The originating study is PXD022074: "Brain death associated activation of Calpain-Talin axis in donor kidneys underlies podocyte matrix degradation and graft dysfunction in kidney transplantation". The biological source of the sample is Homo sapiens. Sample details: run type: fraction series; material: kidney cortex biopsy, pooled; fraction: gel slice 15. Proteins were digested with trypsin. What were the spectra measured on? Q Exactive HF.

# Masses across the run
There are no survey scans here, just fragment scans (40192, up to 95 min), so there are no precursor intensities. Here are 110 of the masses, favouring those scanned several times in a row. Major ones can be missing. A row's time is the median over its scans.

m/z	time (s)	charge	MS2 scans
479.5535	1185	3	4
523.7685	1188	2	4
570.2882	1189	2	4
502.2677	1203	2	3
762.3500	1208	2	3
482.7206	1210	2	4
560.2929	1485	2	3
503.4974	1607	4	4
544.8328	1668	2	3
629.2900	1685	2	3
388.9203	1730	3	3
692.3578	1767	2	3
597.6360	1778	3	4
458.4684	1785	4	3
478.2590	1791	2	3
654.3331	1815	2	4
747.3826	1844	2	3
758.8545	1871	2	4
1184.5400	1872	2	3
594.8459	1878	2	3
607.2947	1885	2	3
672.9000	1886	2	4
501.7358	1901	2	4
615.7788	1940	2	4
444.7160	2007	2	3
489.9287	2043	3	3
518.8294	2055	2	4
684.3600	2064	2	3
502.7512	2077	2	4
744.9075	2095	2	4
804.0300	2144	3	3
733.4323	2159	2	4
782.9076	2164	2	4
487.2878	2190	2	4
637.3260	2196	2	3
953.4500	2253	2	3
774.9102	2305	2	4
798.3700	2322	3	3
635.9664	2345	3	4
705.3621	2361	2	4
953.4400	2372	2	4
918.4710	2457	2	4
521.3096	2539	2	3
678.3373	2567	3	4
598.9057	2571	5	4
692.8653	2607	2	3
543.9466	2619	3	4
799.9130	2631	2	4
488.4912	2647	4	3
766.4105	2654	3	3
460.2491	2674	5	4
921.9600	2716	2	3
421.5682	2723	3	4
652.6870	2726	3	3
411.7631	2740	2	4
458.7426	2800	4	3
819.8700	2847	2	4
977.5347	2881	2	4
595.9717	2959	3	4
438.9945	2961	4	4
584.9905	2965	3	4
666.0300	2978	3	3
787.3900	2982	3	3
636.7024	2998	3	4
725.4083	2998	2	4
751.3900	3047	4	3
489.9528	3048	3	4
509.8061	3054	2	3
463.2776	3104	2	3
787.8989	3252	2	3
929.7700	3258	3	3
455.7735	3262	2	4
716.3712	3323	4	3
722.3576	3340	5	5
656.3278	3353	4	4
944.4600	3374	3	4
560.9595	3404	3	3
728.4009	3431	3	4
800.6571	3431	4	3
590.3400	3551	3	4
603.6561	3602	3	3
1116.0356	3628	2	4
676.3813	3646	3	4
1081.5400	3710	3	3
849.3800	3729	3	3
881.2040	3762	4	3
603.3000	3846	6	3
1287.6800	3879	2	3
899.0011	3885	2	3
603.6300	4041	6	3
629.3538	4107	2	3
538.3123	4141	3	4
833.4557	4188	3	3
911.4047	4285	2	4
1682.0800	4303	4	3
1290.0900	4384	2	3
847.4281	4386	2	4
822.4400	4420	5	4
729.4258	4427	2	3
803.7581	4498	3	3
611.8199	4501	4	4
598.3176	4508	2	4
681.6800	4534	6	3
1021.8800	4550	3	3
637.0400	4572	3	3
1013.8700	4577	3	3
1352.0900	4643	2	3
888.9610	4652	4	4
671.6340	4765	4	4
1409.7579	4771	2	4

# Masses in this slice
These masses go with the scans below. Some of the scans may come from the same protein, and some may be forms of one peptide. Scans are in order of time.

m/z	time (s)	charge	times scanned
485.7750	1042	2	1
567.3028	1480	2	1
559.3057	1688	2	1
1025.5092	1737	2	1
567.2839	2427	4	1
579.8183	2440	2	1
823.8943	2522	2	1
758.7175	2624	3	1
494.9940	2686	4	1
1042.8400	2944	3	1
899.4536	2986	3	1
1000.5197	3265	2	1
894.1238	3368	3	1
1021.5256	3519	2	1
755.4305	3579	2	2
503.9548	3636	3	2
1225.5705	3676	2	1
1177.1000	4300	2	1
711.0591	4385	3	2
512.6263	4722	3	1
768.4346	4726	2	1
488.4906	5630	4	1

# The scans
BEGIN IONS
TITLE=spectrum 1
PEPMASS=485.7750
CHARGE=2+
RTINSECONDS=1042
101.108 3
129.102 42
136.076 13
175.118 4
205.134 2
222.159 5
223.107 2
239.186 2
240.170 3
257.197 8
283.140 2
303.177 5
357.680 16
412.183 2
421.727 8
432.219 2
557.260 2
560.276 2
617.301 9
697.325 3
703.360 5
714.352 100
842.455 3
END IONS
Assignment: KKPGQEGAR
Confidence: 99%
Assigned peaks: 101.108 a1 | 175.118 y1 | 239.186 b2-H2O | 240.170 b2-NH3 | 257.197 b2 | 283.140 internal PGQ | 303.177 y3 | 357.680 y7(2+) | 412.183 internal PGQE | 421.727 y8(2+) | 432.219 y4 | 560.276 y5 | 617.301 y6 | 697.325 y7-NH3 | 714.352 y7

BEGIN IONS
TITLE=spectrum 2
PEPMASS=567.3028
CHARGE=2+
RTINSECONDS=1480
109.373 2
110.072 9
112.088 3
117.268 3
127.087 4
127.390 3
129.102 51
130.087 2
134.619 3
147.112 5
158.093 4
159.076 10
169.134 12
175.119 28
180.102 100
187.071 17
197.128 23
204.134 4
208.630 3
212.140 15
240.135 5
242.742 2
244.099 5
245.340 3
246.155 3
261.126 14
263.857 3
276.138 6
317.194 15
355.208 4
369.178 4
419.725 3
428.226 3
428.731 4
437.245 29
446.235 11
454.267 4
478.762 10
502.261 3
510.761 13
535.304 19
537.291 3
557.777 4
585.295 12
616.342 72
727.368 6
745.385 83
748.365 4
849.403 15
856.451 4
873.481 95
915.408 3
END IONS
Assignment: LM(ox)KEGLEAAR
Confidence: 99%
Assigned peaks: 112.088 immonium R-NH3 | 158.093 y1-NH3 | 159.076 internal EG-CO | 175.119 y1 | 187.071 internal EG | 197.128 b2-CH4SO | 246.155 y2 | 261.126 b2 | 276.138 internal M(ox)K | 317.194 y3 | 428.226 y4-H2O | 428.731 y8-NH3(2+) | 437.245 y8(2+) | 446.235 y4 | 454.267 b4-CH4SO | 478.762 y9-CH4SO(2+) | 510.761 y9(2+) | 535.304 prec-CH4SO(2+) | 616.342 y6 | 727.368 y7-H2O | 745.385 y7 | 856.451 y8-NH3 | 873.481 y8

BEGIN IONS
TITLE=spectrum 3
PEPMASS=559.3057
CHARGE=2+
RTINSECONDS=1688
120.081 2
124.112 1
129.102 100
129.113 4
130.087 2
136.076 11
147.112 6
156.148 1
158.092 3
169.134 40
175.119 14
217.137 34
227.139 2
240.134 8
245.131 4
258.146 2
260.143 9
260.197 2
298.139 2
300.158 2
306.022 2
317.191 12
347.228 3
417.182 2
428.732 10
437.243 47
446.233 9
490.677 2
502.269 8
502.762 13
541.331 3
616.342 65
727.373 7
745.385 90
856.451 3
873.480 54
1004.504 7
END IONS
Against scan 2, the neutral mass is about 15.99 Da lighter. Recurring here: that scan's y1, y3, y4, y6, y7, y8 and y8(2+). Shifted by that mass, divided by the ion's charge: scan 2's b2 to 245.131, y9(2+) to 502.762.
Assignment: LMKEGLEAAR
Confidence: 99%
Assigned peaks: 129.113 immonium R | 158.092 y1-NH3 | 175.119 y1 | 217.137 a2 | 240.134 internal KE-H2O | 245.131 b2 | 258.146 internal KE | 260.143 internal MK | 300.158 y6-NH3(2+) | 317.191 y3 | 428.732 y8-NH3(2+) | 437.243 y8(2+) | 446.233 y4 | 502.269 b4 | 502.762 y9(2+) | 616.342 y6 | 727.373 y7-H2O | 745.385 y7 | 856.451 y8-NH3 | 873.480 y8 | 1004.504 y9

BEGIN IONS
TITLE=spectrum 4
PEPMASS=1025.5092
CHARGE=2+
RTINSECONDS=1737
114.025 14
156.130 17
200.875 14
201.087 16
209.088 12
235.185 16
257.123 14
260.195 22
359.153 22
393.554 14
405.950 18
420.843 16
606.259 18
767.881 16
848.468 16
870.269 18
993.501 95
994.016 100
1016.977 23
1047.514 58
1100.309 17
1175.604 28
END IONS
Assignment: GTAELM(ox)QQKEATTEQQLK
Confidence: 60%
Assigned peaks: 260.195 y2 | 359.153 b4 | 1016.977 prec-NH3(2+) | 1047.514 y9 | 1175.604 y10

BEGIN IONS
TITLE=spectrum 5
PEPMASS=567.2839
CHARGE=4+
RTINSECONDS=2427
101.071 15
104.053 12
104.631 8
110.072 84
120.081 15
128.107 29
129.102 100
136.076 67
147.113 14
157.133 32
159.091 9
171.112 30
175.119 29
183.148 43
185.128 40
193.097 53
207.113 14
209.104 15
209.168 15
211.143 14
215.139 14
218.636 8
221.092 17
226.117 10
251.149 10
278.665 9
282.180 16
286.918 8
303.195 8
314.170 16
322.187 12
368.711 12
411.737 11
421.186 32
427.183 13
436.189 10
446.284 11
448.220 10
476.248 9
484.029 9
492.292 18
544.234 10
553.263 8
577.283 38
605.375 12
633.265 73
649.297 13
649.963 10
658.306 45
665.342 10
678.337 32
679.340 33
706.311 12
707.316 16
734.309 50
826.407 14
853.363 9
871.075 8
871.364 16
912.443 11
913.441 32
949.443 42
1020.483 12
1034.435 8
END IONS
Assignment: (ac)-LKAHLMSQPLAYHTPDC(cam)NK
Confidence: 65%
Assigned peaks: 101.071 immonium Q | 104.053 immonium M | 110.072 immonium H | 128.107 a1 | 129.102 y1-H2O | 136.076 immonium Y | 147.113 y1 | 282.180 internal PLA | 303.195 b5(2+) | 322.187 internal AHL | 368.711 b6(2+) | 421.186 y3 | 427.183 y7-H2O(2+) | 436.189 y7(2+) | 492.292 b4 | 544.234 y9-H2O(2+) | 605.375 b5 | 633.265 y5 | 649.297 y11-H2O(2+) | 658.306 y11(2+) | 734.309 y6 | 853.363 y7-H2O | 871.364 y7 | 1034.435 y8

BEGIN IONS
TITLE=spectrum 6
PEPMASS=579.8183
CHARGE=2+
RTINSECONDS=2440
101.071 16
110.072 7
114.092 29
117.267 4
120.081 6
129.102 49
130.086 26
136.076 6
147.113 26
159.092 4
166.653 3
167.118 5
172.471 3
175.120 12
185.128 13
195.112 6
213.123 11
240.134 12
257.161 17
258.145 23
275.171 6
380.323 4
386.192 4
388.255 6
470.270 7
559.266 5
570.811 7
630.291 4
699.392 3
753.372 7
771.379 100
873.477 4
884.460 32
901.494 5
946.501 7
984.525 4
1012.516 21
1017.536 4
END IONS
Assignment: (ac)-VATRWDIQK
Confidence: 85%
Assigned peaks: 101.071 immonium Q | 114.092 a1 | 129.102 y1-H2O | 130.086 y1-NH3 | 147.113 y1 | 159.092 immonium W | 185.128 a2 | 195.112 b2-H2O | 213.123 b2 | 257.161 y2-H2O | 258.145 y2-NH3 | 275.171 y2 | 386.192 b6(2+) | 388.255 y3 | 470.270 b4 | 570.811 prec-H2O(2+) | 753.372 b6-H2O | 771.379 b6 | 884.460 b7 | 946.501 y7 | 984.525 a8 | 1012.516 b8 | 1017.536 y8

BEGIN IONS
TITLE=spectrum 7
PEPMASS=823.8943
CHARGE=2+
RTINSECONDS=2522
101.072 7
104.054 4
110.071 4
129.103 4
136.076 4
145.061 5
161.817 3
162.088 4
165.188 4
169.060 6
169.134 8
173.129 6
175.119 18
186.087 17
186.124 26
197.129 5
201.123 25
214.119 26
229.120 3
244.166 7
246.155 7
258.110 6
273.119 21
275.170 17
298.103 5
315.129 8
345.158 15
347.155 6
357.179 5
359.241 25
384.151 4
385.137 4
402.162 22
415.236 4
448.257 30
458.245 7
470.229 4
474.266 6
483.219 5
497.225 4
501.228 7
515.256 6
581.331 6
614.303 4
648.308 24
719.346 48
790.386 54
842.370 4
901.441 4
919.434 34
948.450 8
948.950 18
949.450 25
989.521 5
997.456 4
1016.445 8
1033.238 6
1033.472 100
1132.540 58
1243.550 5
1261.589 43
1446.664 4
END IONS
Assignment: ISGQEVNEAAC(pam)DIAR
Confidence: 90%
Assigned peaks: 101.072 immonium Q | 145.061 internal SG | 173.129 a2 | 175.119 y1 | 186.087 internal GQ | 186.124 internal VN-CO | 201.123 b2 | 214.119 internal VN | 229.120 internal EV | 246.155 y2 | 258.110 internal QE | 273.119 internal SGQ | 315.129 internal GQE | 357.179 internal QEV | 359.241 y3 | 402.162 internal SGQE | 474.266 y4 | 648.308 y5 | 719.346 y6 | 790.386 y7 | 919.434 y8 | 1016.445 y9-NH3 | 1033.472 y9 | 1132.540 y10 | 1261.589 y11 | 1446.664 y13

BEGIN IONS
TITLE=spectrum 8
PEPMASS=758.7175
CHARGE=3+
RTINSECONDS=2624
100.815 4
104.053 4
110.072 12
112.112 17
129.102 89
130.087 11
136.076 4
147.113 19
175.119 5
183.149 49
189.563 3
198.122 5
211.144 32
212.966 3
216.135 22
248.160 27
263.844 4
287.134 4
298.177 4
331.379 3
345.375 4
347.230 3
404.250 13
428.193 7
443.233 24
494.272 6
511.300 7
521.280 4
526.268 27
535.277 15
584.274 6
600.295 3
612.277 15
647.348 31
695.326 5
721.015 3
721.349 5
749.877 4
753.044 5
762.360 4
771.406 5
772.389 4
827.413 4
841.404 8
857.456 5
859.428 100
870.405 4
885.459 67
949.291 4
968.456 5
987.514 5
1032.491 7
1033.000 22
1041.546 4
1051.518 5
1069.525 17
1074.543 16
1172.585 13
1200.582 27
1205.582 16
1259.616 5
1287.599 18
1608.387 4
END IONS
Assignment: (+26)-IASGRPYNPSMSKPDGWGVTK
Confidence: 85%
Assigned peaks: 104.053 immonium M | 112.112 a1 | 129.102 y1-H2O | 130.087 y1-NH3 | 136.076 immonium Y | 147.113 y1 | 183.149 a2 | 198.122 internal SK-H2O | 211.144 b2 | 216.135 internal SK | 248.160 y2 | 298.177 b3 | 347.230 y3 | 404.250 y4 | 443.233 b8(2+) | 494.272 y9(2+) | 511.300 b5 | 526.268 b10-H2O(2+) | 535.277 b10(2+) | 612.277 internal PDGWGV | 647.348 y6 | 753.044 prec-NH3(3+) | 771.406 b7 | 841.404 y8-H2O | 859.428 y8 | 885.459 b8 | 987.514 y9 | 1032.491 y19(2+) | 1041.546 a10 | 1051.518 b10-H2O | 1069.525 b10 | 1074.543 y10 | 1172.585 a11 | 1200.582 b11 | 1205.582 y11 | 1259.616 a12 | 1287.599 b12

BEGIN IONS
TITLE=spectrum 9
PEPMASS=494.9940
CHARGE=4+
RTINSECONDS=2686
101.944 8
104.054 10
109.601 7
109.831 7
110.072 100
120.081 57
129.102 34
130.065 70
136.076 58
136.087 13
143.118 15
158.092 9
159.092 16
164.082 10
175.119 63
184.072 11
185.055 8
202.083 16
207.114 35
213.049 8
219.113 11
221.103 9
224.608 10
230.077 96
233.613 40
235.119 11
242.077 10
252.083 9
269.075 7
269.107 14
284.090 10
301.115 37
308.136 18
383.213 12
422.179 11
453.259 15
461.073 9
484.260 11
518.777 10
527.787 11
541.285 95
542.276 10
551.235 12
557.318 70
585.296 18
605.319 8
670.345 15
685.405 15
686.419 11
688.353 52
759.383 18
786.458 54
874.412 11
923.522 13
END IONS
Assignment: (+26)-HGSWGSGLDMHTKPWVR
Confidence: 85%
Assigned peaks: 104.054 immonium M | 110.072 immonium H | 136.087 a1 | 158.092 y1-NH3 | 159.092 immonium W | 164.082 b1 | 175.119 y1 | 184.072 internal GSG-H2O | 202.083 internal GSG | 221.103 b2 | 308.136 b3 | 453.259 y7-H2O(2+) | 518.777 y8-H2O(2+) | 527.787 y8(2+) | 551.235 b5 | 557.318 y4 | 585.296 y9(2+) | 670.345 y11(2+) | 685.405 y5 | 786.458 y6 | 923.522 y7

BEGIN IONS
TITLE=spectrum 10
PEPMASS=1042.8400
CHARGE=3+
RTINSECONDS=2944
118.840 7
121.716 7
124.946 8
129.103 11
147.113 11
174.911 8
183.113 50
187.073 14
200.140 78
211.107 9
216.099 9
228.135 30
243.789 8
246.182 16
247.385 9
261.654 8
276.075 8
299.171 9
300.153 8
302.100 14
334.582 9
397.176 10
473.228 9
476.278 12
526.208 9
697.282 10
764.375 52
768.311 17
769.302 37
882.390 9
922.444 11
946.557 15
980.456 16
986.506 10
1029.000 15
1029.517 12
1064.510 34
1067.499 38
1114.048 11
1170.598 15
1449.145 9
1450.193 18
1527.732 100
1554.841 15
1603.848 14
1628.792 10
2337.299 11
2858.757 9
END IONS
Assignment: QVADEGDALVAGGVSQTPSYLSC(cam)KSETEVK isolated at M+1
Confidence: 90%
Assigned peaks: 129.103 y1-H2O | 147.113 y1 | 187.073 internal AD | 200.140 a2 | 211.107 b2-NH3 | 216.099 internal SQ | 228.135 b2 | 246.182 y2 | 299.171 b3 | 300.153 internal DAL | 302.100 internal DEG | 397.176 b4-NH3 | 476.278 y4 | 526.208 b5-NH3 | 697.282 b7-H2O | 764.375 y13(2+) | 768.311 b8-H2O | 769.302 b8-NH3 | 882.390 b9-NH3 | 922.444 y16(2+) | 980.456 y8 | 1029.000 y19(2+) | 1064.510 y20(2+) | 1067.499 y9 | 1114.048 y21(2+) | 1170.598 y22(2+) | 1527.732 y13 | 1628.792 y14

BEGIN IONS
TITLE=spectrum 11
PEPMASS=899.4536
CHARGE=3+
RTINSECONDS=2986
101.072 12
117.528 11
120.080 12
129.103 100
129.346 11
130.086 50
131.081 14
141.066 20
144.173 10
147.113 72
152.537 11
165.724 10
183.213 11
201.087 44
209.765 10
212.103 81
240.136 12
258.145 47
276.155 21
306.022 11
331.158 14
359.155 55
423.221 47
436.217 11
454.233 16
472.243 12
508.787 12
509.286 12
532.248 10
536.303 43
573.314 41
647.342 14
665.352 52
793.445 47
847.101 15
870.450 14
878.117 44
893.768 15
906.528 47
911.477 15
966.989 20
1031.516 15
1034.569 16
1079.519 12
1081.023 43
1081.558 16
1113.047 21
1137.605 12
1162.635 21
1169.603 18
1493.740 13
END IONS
Assignment: GTAELM(ox)QQKEATTEQQLKELFEK
Confidence: 99%
Assigned peaks: 101.072 immonium Q | 120.080 immonium F | 129.103 y1-H2O | 130.086 y1-NH3 | 131.081 a2 | 141.066 b2-H2O | 147.113 y1 | 201.087 internal AE | 212.103 b3-H2O | 258.145 y2-H2O | 276.155 y2 | 331.158 a4 | 359.155 b4 | 423.221 y3 | 454.233 b5-H2O | 472.243 b5 | 508.787 y8-H2O(2+) | 509.286 y8-NH3(2+) | 536.303 y4 | 573.314 y9-NH3(2+) | 647.342 y5-H2O | 665.352 y5 | 793.445 y6 | 878.117 prec-CH4SO(3+) | 893.768 prec-NH3(3+) | 906.528 y7 | 911.477 y15(2+) | 966.989 y16-NH3(2+) | 1034.569 y8 | 1081.023 b19(2+) | 1113.047 y18(2+) | 1137.605 y19-CH4SO(2+) | 1162.635 y9 | 1169.603 y19(2+)

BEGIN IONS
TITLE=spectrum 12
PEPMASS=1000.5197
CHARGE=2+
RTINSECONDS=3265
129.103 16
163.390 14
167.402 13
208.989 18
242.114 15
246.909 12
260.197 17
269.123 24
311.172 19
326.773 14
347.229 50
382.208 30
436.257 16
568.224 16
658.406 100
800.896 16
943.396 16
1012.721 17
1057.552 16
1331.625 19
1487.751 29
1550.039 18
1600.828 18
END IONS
Assignment: AGASIIGVNC(cam)HFDPTISLK
Confidence: 90%
Assigned peaks: 129.103 y1-H2O | 260.197 y2 | 269.123 b4-H2O | 347.229 y3 | 382.208 b5-H2O | 658.406 y6 | 800.896 y14(2+) | 1057.552 y9 | 1331.625 y11 | 1487.751 y13 | 1600.828 y14

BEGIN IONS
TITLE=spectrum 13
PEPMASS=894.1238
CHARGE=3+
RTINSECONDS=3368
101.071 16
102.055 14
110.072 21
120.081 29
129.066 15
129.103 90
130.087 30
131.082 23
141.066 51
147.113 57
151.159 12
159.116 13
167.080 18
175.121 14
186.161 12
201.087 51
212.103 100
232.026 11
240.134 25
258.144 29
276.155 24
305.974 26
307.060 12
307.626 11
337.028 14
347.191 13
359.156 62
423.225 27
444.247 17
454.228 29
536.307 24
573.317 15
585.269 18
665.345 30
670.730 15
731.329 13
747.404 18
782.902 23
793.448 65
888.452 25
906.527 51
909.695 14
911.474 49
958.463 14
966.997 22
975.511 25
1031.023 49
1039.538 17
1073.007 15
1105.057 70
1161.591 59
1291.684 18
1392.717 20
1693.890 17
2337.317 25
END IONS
Relative to scan 11, this peptide measures about 15.99 Da lighter. Shared peaks include that scan's y1, y2, y3, y4, y5, y6, y7 and y15(2+). Moved by the same mass, divided by the ion's charge: that scan's y18(2+) to 1105.057, y19(2+) to 1161.591.
Assignment: GTAELMQQKEATTEQQLKELFEK
Confidence: 99%
Assigned peaks: 101.071 immonium Q | 102.055 immonium E | 120.081 immonium F | 129.103 y1-H2O | 130.087 y1-NH3 | 131.082 a2 | 141.066 b2-H2O | 147.113 y1 | 201.087 internal AE | 212.103 b3-H2O | 258.144 y2-H2O | 276.155 y2 | 359.156 b4 | 423.225 y3 | 454.228 b5-H2O | 536.307 y4 | 573.317 y9-NH3(2+) | 585.269 b6-H2O | 665.345 y5 | 731.329 b7 | 747.404 y12(2+) | 782.902 y13(2+) | 793.448 y6 | 888.452 prec-NH3(3+) | 906.527 y7 | 911.474 y15(2+) | 966.997 y16-NH3(2+) | 975.511 y16(2+) | 1031.023 y17-NH3(2+) | 1039.538 y17(2+) | 1105.057 y18(2+) | 1161.591 y19(2+) | 1291.684 y10 | 1392.717 y11 | 1693.890 y14

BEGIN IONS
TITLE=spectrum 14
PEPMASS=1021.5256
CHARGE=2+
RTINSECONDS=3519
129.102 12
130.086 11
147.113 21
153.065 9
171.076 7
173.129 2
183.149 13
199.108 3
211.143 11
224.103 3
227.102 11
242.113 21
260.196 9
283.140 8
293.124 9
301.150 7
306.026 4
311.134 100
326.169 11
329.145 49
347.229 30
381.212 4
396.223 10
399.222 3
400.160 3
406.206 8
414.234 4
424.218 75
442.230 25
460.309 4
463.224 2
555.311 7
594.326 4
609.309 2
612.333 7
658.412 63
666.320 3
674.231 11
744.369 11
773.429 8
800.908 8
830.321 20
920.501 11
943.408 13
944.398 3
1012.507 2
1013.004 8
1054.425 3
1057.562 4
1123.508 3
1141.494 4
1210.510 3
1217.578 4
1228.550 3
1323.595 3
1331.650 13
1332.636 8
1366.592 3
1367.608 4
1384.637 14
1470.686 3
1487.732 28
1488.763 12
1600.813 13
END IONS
Against scan 12, the neutral mass is about 42.01 Da heavier. Shared peaks include that scan's y2, y3, y6, y9, y11, y13, y14 and y14(2+).
Assignment: (ac)-AGASIIGVNC(cam)HFDPTISLK
Confidence: 90%
Assigned peaks: 129.102 y1-H2O | 130.086 y1-NH3 | 147.113 y1 | 153.065 b2-H2O | 171.076 b2 | 199.108 internal PT | 224.103 b3-H2O | 242.113 b3 | 260.196 y2 | 301.150 a4 | 311.134 b4-H2O | 329.145 b4 | 347.229 y3 | 399.222 internal PTIS | 400.160 internal HFD | 414.234 a5 | 424.218 b5-H2O | 442.230 b5 | 460.309 y4 | 555.311 b6 | 594.326 b7-H2O | 609.309 y10(2+) | 612.333 b7 | 658.412 y6 | 666.320 y11(2+) | 744.369 y13(2+) | 773.429 y7 | 800.908 y14(2+) | 920.501 y8 | 1012.507 prec-H2O(2+) | 1013.004 prec-NH3(2+) | 1057.562 y9 | 1217.578 y10 | 1331.650 y11 | 1367.608 b13-NH3 | 1384.637 b13 | 1470.686 y13-NH3 | 1487.732 y13 | 1600.813 y14

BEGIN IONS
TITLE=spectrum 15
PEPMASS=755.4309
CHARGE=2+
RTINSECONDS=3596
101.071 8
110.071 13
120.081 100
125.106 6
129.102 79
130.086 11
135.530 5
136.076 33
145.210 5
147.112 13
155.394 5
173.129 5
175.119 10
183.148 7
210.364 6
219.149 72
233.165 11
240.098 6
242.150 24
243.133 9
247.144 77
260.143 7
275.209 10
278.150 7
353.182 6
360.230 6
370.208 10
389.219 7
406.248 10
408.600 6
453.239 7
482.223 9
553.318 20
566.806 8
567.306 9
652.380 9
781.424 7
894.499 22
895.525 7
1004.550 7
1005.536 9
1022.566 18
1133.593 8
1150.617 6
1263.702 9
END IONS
Assignment: VFLQQLEVFMKK
Confidence: 99%
Assigned peaks: 101.071 immonium Q | 120.081 immonium F | 129.102 y1-H2O | 130.086 y1-NH3 | 147.112 y1 | 219.149 a2 | 242.150 internal LQ | 243.133 internal LE | 247.144 b2 | 260.143 internal MK | 275.209 y2 | 360.230 b3 | 370.208 internal LQQ | 389.219 y3-NH3 | 406.248 y3 | 553.318 y4 | 566.806 y9-H2O(2+) | 567.306 y9-NH3(2+) | 652.380 y5 | 781.424 y6 | 894.499 y7 | 1004.550 y8-H2O | 1005.536 y8-NH3 | 1022.566 y8 | 1133.593 y9-NH3 | 1150.617 y9 | 1263.702 y10

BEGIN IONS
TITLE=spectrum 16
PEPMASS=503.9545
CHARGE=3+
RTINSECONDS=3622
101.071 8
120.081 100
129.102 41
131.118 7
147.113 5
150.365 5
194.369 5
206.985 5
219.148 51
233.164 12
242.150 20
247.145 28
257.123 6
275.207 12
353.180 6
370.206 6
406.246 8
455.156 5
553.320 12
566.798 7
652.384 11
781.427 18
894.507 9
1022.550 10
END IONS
The same neutral mass as scan 15, at another charge and at about the same time. Recurring here: that scan's y1, y2, y3, y4, y5, y6, y7 and y8.
Assignment: VFLQQLEVFMKK
Confidence: 99%
Assigned peaks: 101.071 immonium Q | 120.081 immonium F | 129.102 y1-H2O | 147.113 y1 | 219.148 a2 | 242.150 internal LQ | 247.145 b2 | 257.123 internal QQ | 275.207 y2 | 370.206 internal LQQ | 406.246 y3 | 553.320 y4 | 652.384 y5 | 781.427 y6 | 894.507 y7 | 1022.550 y8

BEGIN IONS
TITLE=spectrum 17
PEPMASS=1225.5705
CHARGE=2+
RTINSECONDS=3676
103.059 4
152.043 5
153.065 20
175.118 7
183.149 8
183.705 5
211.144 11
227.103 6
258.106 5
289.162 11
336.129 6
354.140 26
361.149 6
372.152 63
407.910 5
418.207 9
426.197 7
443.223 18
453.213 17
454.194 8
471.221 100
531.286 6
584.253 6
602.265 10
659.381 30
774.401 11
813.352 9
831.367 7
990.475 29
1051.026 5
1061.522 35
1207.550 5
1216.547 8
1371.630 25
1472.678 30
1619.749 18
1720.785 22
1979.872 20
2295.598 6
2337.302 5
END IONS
Assignment: (ac)-AGSNVMQTFTFYASEDKLENR
Confidence: 90%
Assigned peaks: 153.065 b2-H2O | 175.118 y1 | 258.106 b3 | 289.162 y2 | 354.140 b4-H2O | 372.152 b4 | 418.207 y3 | 443.223 a5 | 453.213 b5-H2O | 454.194 b5-NH3 | 471.221 b5 | 531.286 y4 | 584.253 b6-H2O | 602.265 b6 | 659.381 y5 | 774.401 y6 | 813.352 b8-H2O | 831.367 b8 | 990.475 y8 | 1061.522 y9 | 1207.550 y10-NH3 | 1216.547 prec-H2O(2+) | 1371.630 y11 | 1472.678 y12 | 1619.749 y13 | 1720.785 y14

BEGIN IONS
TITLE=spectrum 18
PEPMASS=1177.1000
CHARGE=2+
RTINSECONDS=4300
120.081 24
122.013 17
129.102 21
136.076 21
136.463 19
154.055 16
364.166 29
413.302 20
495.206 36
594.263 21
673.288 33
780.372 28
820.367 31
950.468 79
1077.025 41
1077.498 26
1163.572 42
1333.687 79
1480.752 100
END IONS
Assignment: VTPGSTC(cam)AVFGLGGVGLSVVMGC(cam)K
Confidence: 90%
Assigned peaks: 120.081 immonium F | 129.102 y1-H2O | 364.166 y3 | 495.206 y4 | 594.263 y5 | 780.372 y7 | 950.468 y9 | 1077.025 y22(2+) | 1077.498 b11 | 1163.572 y12 | 1333.687 y14 | 1480.752 y15

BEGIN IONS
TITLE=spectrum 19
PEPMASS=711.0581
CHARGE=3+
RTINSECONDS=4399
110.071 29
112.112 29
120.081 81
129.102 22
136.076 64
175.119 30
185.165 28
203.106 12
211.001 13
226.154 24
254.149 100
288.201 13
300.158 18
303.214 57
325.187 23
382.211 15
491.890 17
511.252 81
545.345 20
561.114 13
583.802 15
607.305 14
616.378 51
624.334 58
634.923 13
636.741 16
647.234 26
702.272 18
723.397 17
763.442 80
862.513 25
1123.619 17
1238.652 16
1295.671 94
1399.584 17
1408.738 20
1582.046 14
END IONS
Assignment: (+26)-LNAGEIVIGDGGFVFALEKR
Confidence: 90%
Assigned peaks: 112.112 a1 | 120.081 immonium F | 175.119 y1 | 226.154 a2 | 254.149 b2 | 300.158 internal GEI | 303.214 y2 | 325.187 b3 | 382.211 b4 | 511.252 b5 | 545.345 y4 | 607.305 b6-NH3 | 616.378 y5 | 624.334 b6 | 723.397 b7 | 763.442 y6 | 862.513 y7 | 1123.619 y10 | 1238.652 y11 | 1295.671 y12 | 1408.738 y13

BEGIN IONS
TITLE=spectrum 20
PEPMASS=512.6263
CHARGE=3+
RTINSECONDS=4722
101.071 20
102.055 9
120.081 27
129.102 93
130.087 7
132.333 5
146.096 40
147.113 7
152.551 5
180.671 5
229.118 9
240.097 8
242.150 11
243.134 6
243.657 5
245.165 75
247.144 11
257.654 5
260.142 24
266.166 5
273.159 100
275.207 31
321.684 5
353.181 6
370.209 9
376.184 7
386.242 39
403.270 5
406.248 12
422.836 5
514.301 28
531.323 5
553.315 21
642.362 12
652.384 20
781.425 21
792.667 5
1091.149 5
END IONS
Compared with scan 15, this peptide measures about 26.01 Da heavier. Recurring here: that scan's y1, y2, y3, y4, y5 and y6. Shifted by that mass: scan 15's b2 to 273.159, b3 to 386.242.
Assignment: (+26)-VFLQQLEVFMKK
Confidence: 90%
Assigned peaks: 101.071 immonium Q | 102.055 immonium E | 120.081 immonium F | 129.102 y1-H2O | 130.087 y1-NH3 | 147.113 y1 | 229.118 internal EV | 242.150 internal LQ | 243.134 internal LE | 245.165 a2 | 247.144 internal VF | 260.142 internal MK | 273.159 b2 | 275.207 y2 | 370.209 internal LQQ | 376.184 internal EVF | 386.242 b3 | 406.248 y3 | 514.301 b4 | 553.315 y4 | 642.362 b5 | 652.384 y5 | 781.425 y6

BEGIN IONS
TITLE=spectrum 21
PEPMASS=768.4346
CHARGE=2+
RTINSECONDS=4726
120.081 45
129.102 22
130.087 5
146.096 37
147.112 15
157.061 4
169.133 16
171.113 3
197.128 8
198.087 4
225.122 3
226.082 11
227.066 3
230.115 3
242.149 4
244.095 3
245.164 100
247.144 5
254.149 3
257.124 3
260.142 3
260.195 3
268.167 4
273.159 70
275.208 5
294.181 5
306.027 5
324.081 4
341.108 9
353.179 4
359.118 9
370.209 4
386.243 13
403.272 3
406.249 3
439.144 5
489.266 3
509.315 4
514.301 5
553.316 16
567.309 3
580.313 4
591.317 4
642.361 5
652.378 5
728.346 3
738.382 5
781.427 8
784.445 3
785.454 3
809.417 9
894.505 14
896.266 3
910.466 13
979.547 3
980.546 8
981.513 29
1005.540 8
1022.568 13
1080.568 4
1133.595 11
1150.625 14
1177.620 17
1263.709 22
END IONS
Same neutral mass as scan 20, in a different charge state and at about the same time. The peaks in common include scan 20's b4, b5, y1, y2, y3, y4, y5 and y6.
Assignment: (+26)-VFLQQLEVFMKK
Confidence: 85%
Assigned peaks: 120.081 immonium F | 129.102 y1-H2O | 130.087 y1-NH3 | 147.112 y1 | 242.149 internal LQ | 245.164 a2 | 247.144 internal VF | 257.124 internal QQ | 260.142 internal MK | 273.159 b2 | 275.208 y2 | 370.209 internal LQQ | 386.243 b3 | 406.249 y3 | 489.266 internal LEVF | 514.301 b4 | 553.316 y4 | 567.309 y9-NH3(2+) | 642.361 b5 | 652.378 y5 | 781.427 y6 | 894.505 y7 | 1005.540 y8-NH3 | 1022.568 y8 | 1133.595 y9-NH3 | 1150.625 y9 | 1263.709 y10

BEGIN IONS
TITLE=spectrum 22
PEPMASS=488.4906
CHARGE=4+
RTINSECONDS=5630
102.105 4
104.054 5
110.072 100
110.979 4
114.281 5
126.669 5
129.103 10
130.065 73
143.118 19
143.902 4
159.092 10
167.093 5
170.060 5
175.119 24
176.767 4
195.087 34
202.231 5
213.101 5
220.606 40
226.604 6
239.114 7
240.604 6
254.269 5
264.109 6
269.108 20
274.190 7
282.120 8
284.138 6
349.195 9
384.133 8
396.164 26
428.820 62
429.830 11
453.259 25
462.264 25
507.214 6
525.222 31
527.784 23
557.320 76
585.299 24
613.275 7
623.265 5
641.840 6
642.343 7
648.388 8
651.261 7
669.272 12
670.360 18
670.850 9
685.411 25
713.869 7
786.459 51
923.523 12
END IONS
Compared with scan 9, the neutral mass is about 26.01 Da lighter. The peaks in common include scan 9's y1, y4, y5, y6, y7, y8(2+), y9(2+) and y11(2+). Moved by the same mass: scan 9's b2 to 195.087, b3 to 282.120, b5 to 525.222.
Assignment: HGSWGSGLDMHTKPWVR
Confidence: 99%
Assigned peaks: 104.054 immonium M | 110.072 immonium H | 159.092 immonium W | 167.093 a2 | 175.119 y1 | 195.087 b2 | 239.114 internal HT | 264.109 b3-H2O | 269.108 internal MH | 274.190 y2 | 282.120 b3 | 284.138 internal PW | 384.133 internal DMH | 453.259 y7-H2O(2+) | 462.264 y7(2+) | 507.214 b5-H2O | 525.222 b5 | 527.784 y8(2+) | 557.320 y4 | 585.299 y9(2+) | 641.840 y10(2+) | 642.343 y10(2+) 13C | 651.261 b7-H2O | 669.272 b7 | 670.360 y11(2+) | 685.411 y5 | 713.869 y12(2+) | 786.459 y6 | 923.523 y7

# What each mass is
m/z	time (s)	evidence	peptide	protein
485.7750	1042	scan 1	KKPGQEGAR	MRPS9
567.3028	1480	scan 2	LM(ox)KEGLEAAR	BHMT
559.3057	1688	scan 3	LMKEGLEAAR	BHMT
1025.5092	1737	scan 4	GTAELM(ox)QQKEATTEQQLK (uncertain)	BHMT, if the peptide is right
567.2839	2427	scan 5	(ac)-LKAHLMSQPLAYHTPDC(cam)NK (uncertain)	BHMT, if the peptide is right
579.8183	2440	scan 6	(ac)-VATRWDIQK	BHMT (or a close relative)
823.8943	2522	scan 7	ISGQEVNEAAC(pam)DIAR	BHMT
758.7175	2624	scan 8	(+26)-IASGRPYNPSMSKPDGWGVTK	BHMT
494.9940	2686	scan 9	(+26)-HGSWGSGLDMHTKPWVR	BHMT
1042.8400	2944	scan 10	QVADEGDALVAGGVSQTPSYLSC(cam)KSETEVK isolated at M+1	BHMT
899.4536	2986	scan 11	GTAELM(ox)QQKEATTEQQLKELFEK	BHMT
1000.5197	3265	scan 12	AGASIIGVNC(cam)HFDPTISLK	BHMT
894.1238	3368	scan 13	GTAELMQQKEATTEQQLKELFEK	BHMT
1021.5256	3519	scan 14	(ac)-AGASIIGVNC(cam)HFDPTISLK	BHMT
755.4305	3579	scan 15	VFLQQLEVFMKK	BHMT
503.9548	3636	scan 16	VFLQQLEVFMKK	BHMT
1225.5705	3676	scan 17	(ac)-AGSNVMQTFTFYASEDKLENR	BHMT
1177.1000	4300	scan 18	VTPGSTC(cam)AVFGLGGVGLSVVMGC(cam)K	ADH1C (or a close relative)
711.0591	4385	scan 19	(+26)-LNAGEIVIGDGGFVFALEKR	BHMT
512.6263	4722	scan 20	(+26)-VFLQQLEVFMKK	BHMT
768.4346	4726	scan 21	(+26)-VFLQQLEVFMKK	BHMT
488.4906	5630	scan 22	HGSWGSGLDMHTKPWVR	BHMT

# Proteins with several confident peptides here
- Scans 2, 3, 6, 7, 8, 9, 10, 11, 12, 13, 14, 15, 16, 17, 19, 20, 21 and 22: 11 peptides of Betaine--homocysteine S-methyltransferase 1 (BHMT, Q93088). These scans cover residues 17-36, 66-86, 94-138, 140-151, 208-226, 230-239, 275-283, 328-344 and 357-400 of its 406 residues. 1 of the peptides could also come from a close relative. Scans 4 and 5 may belong here too.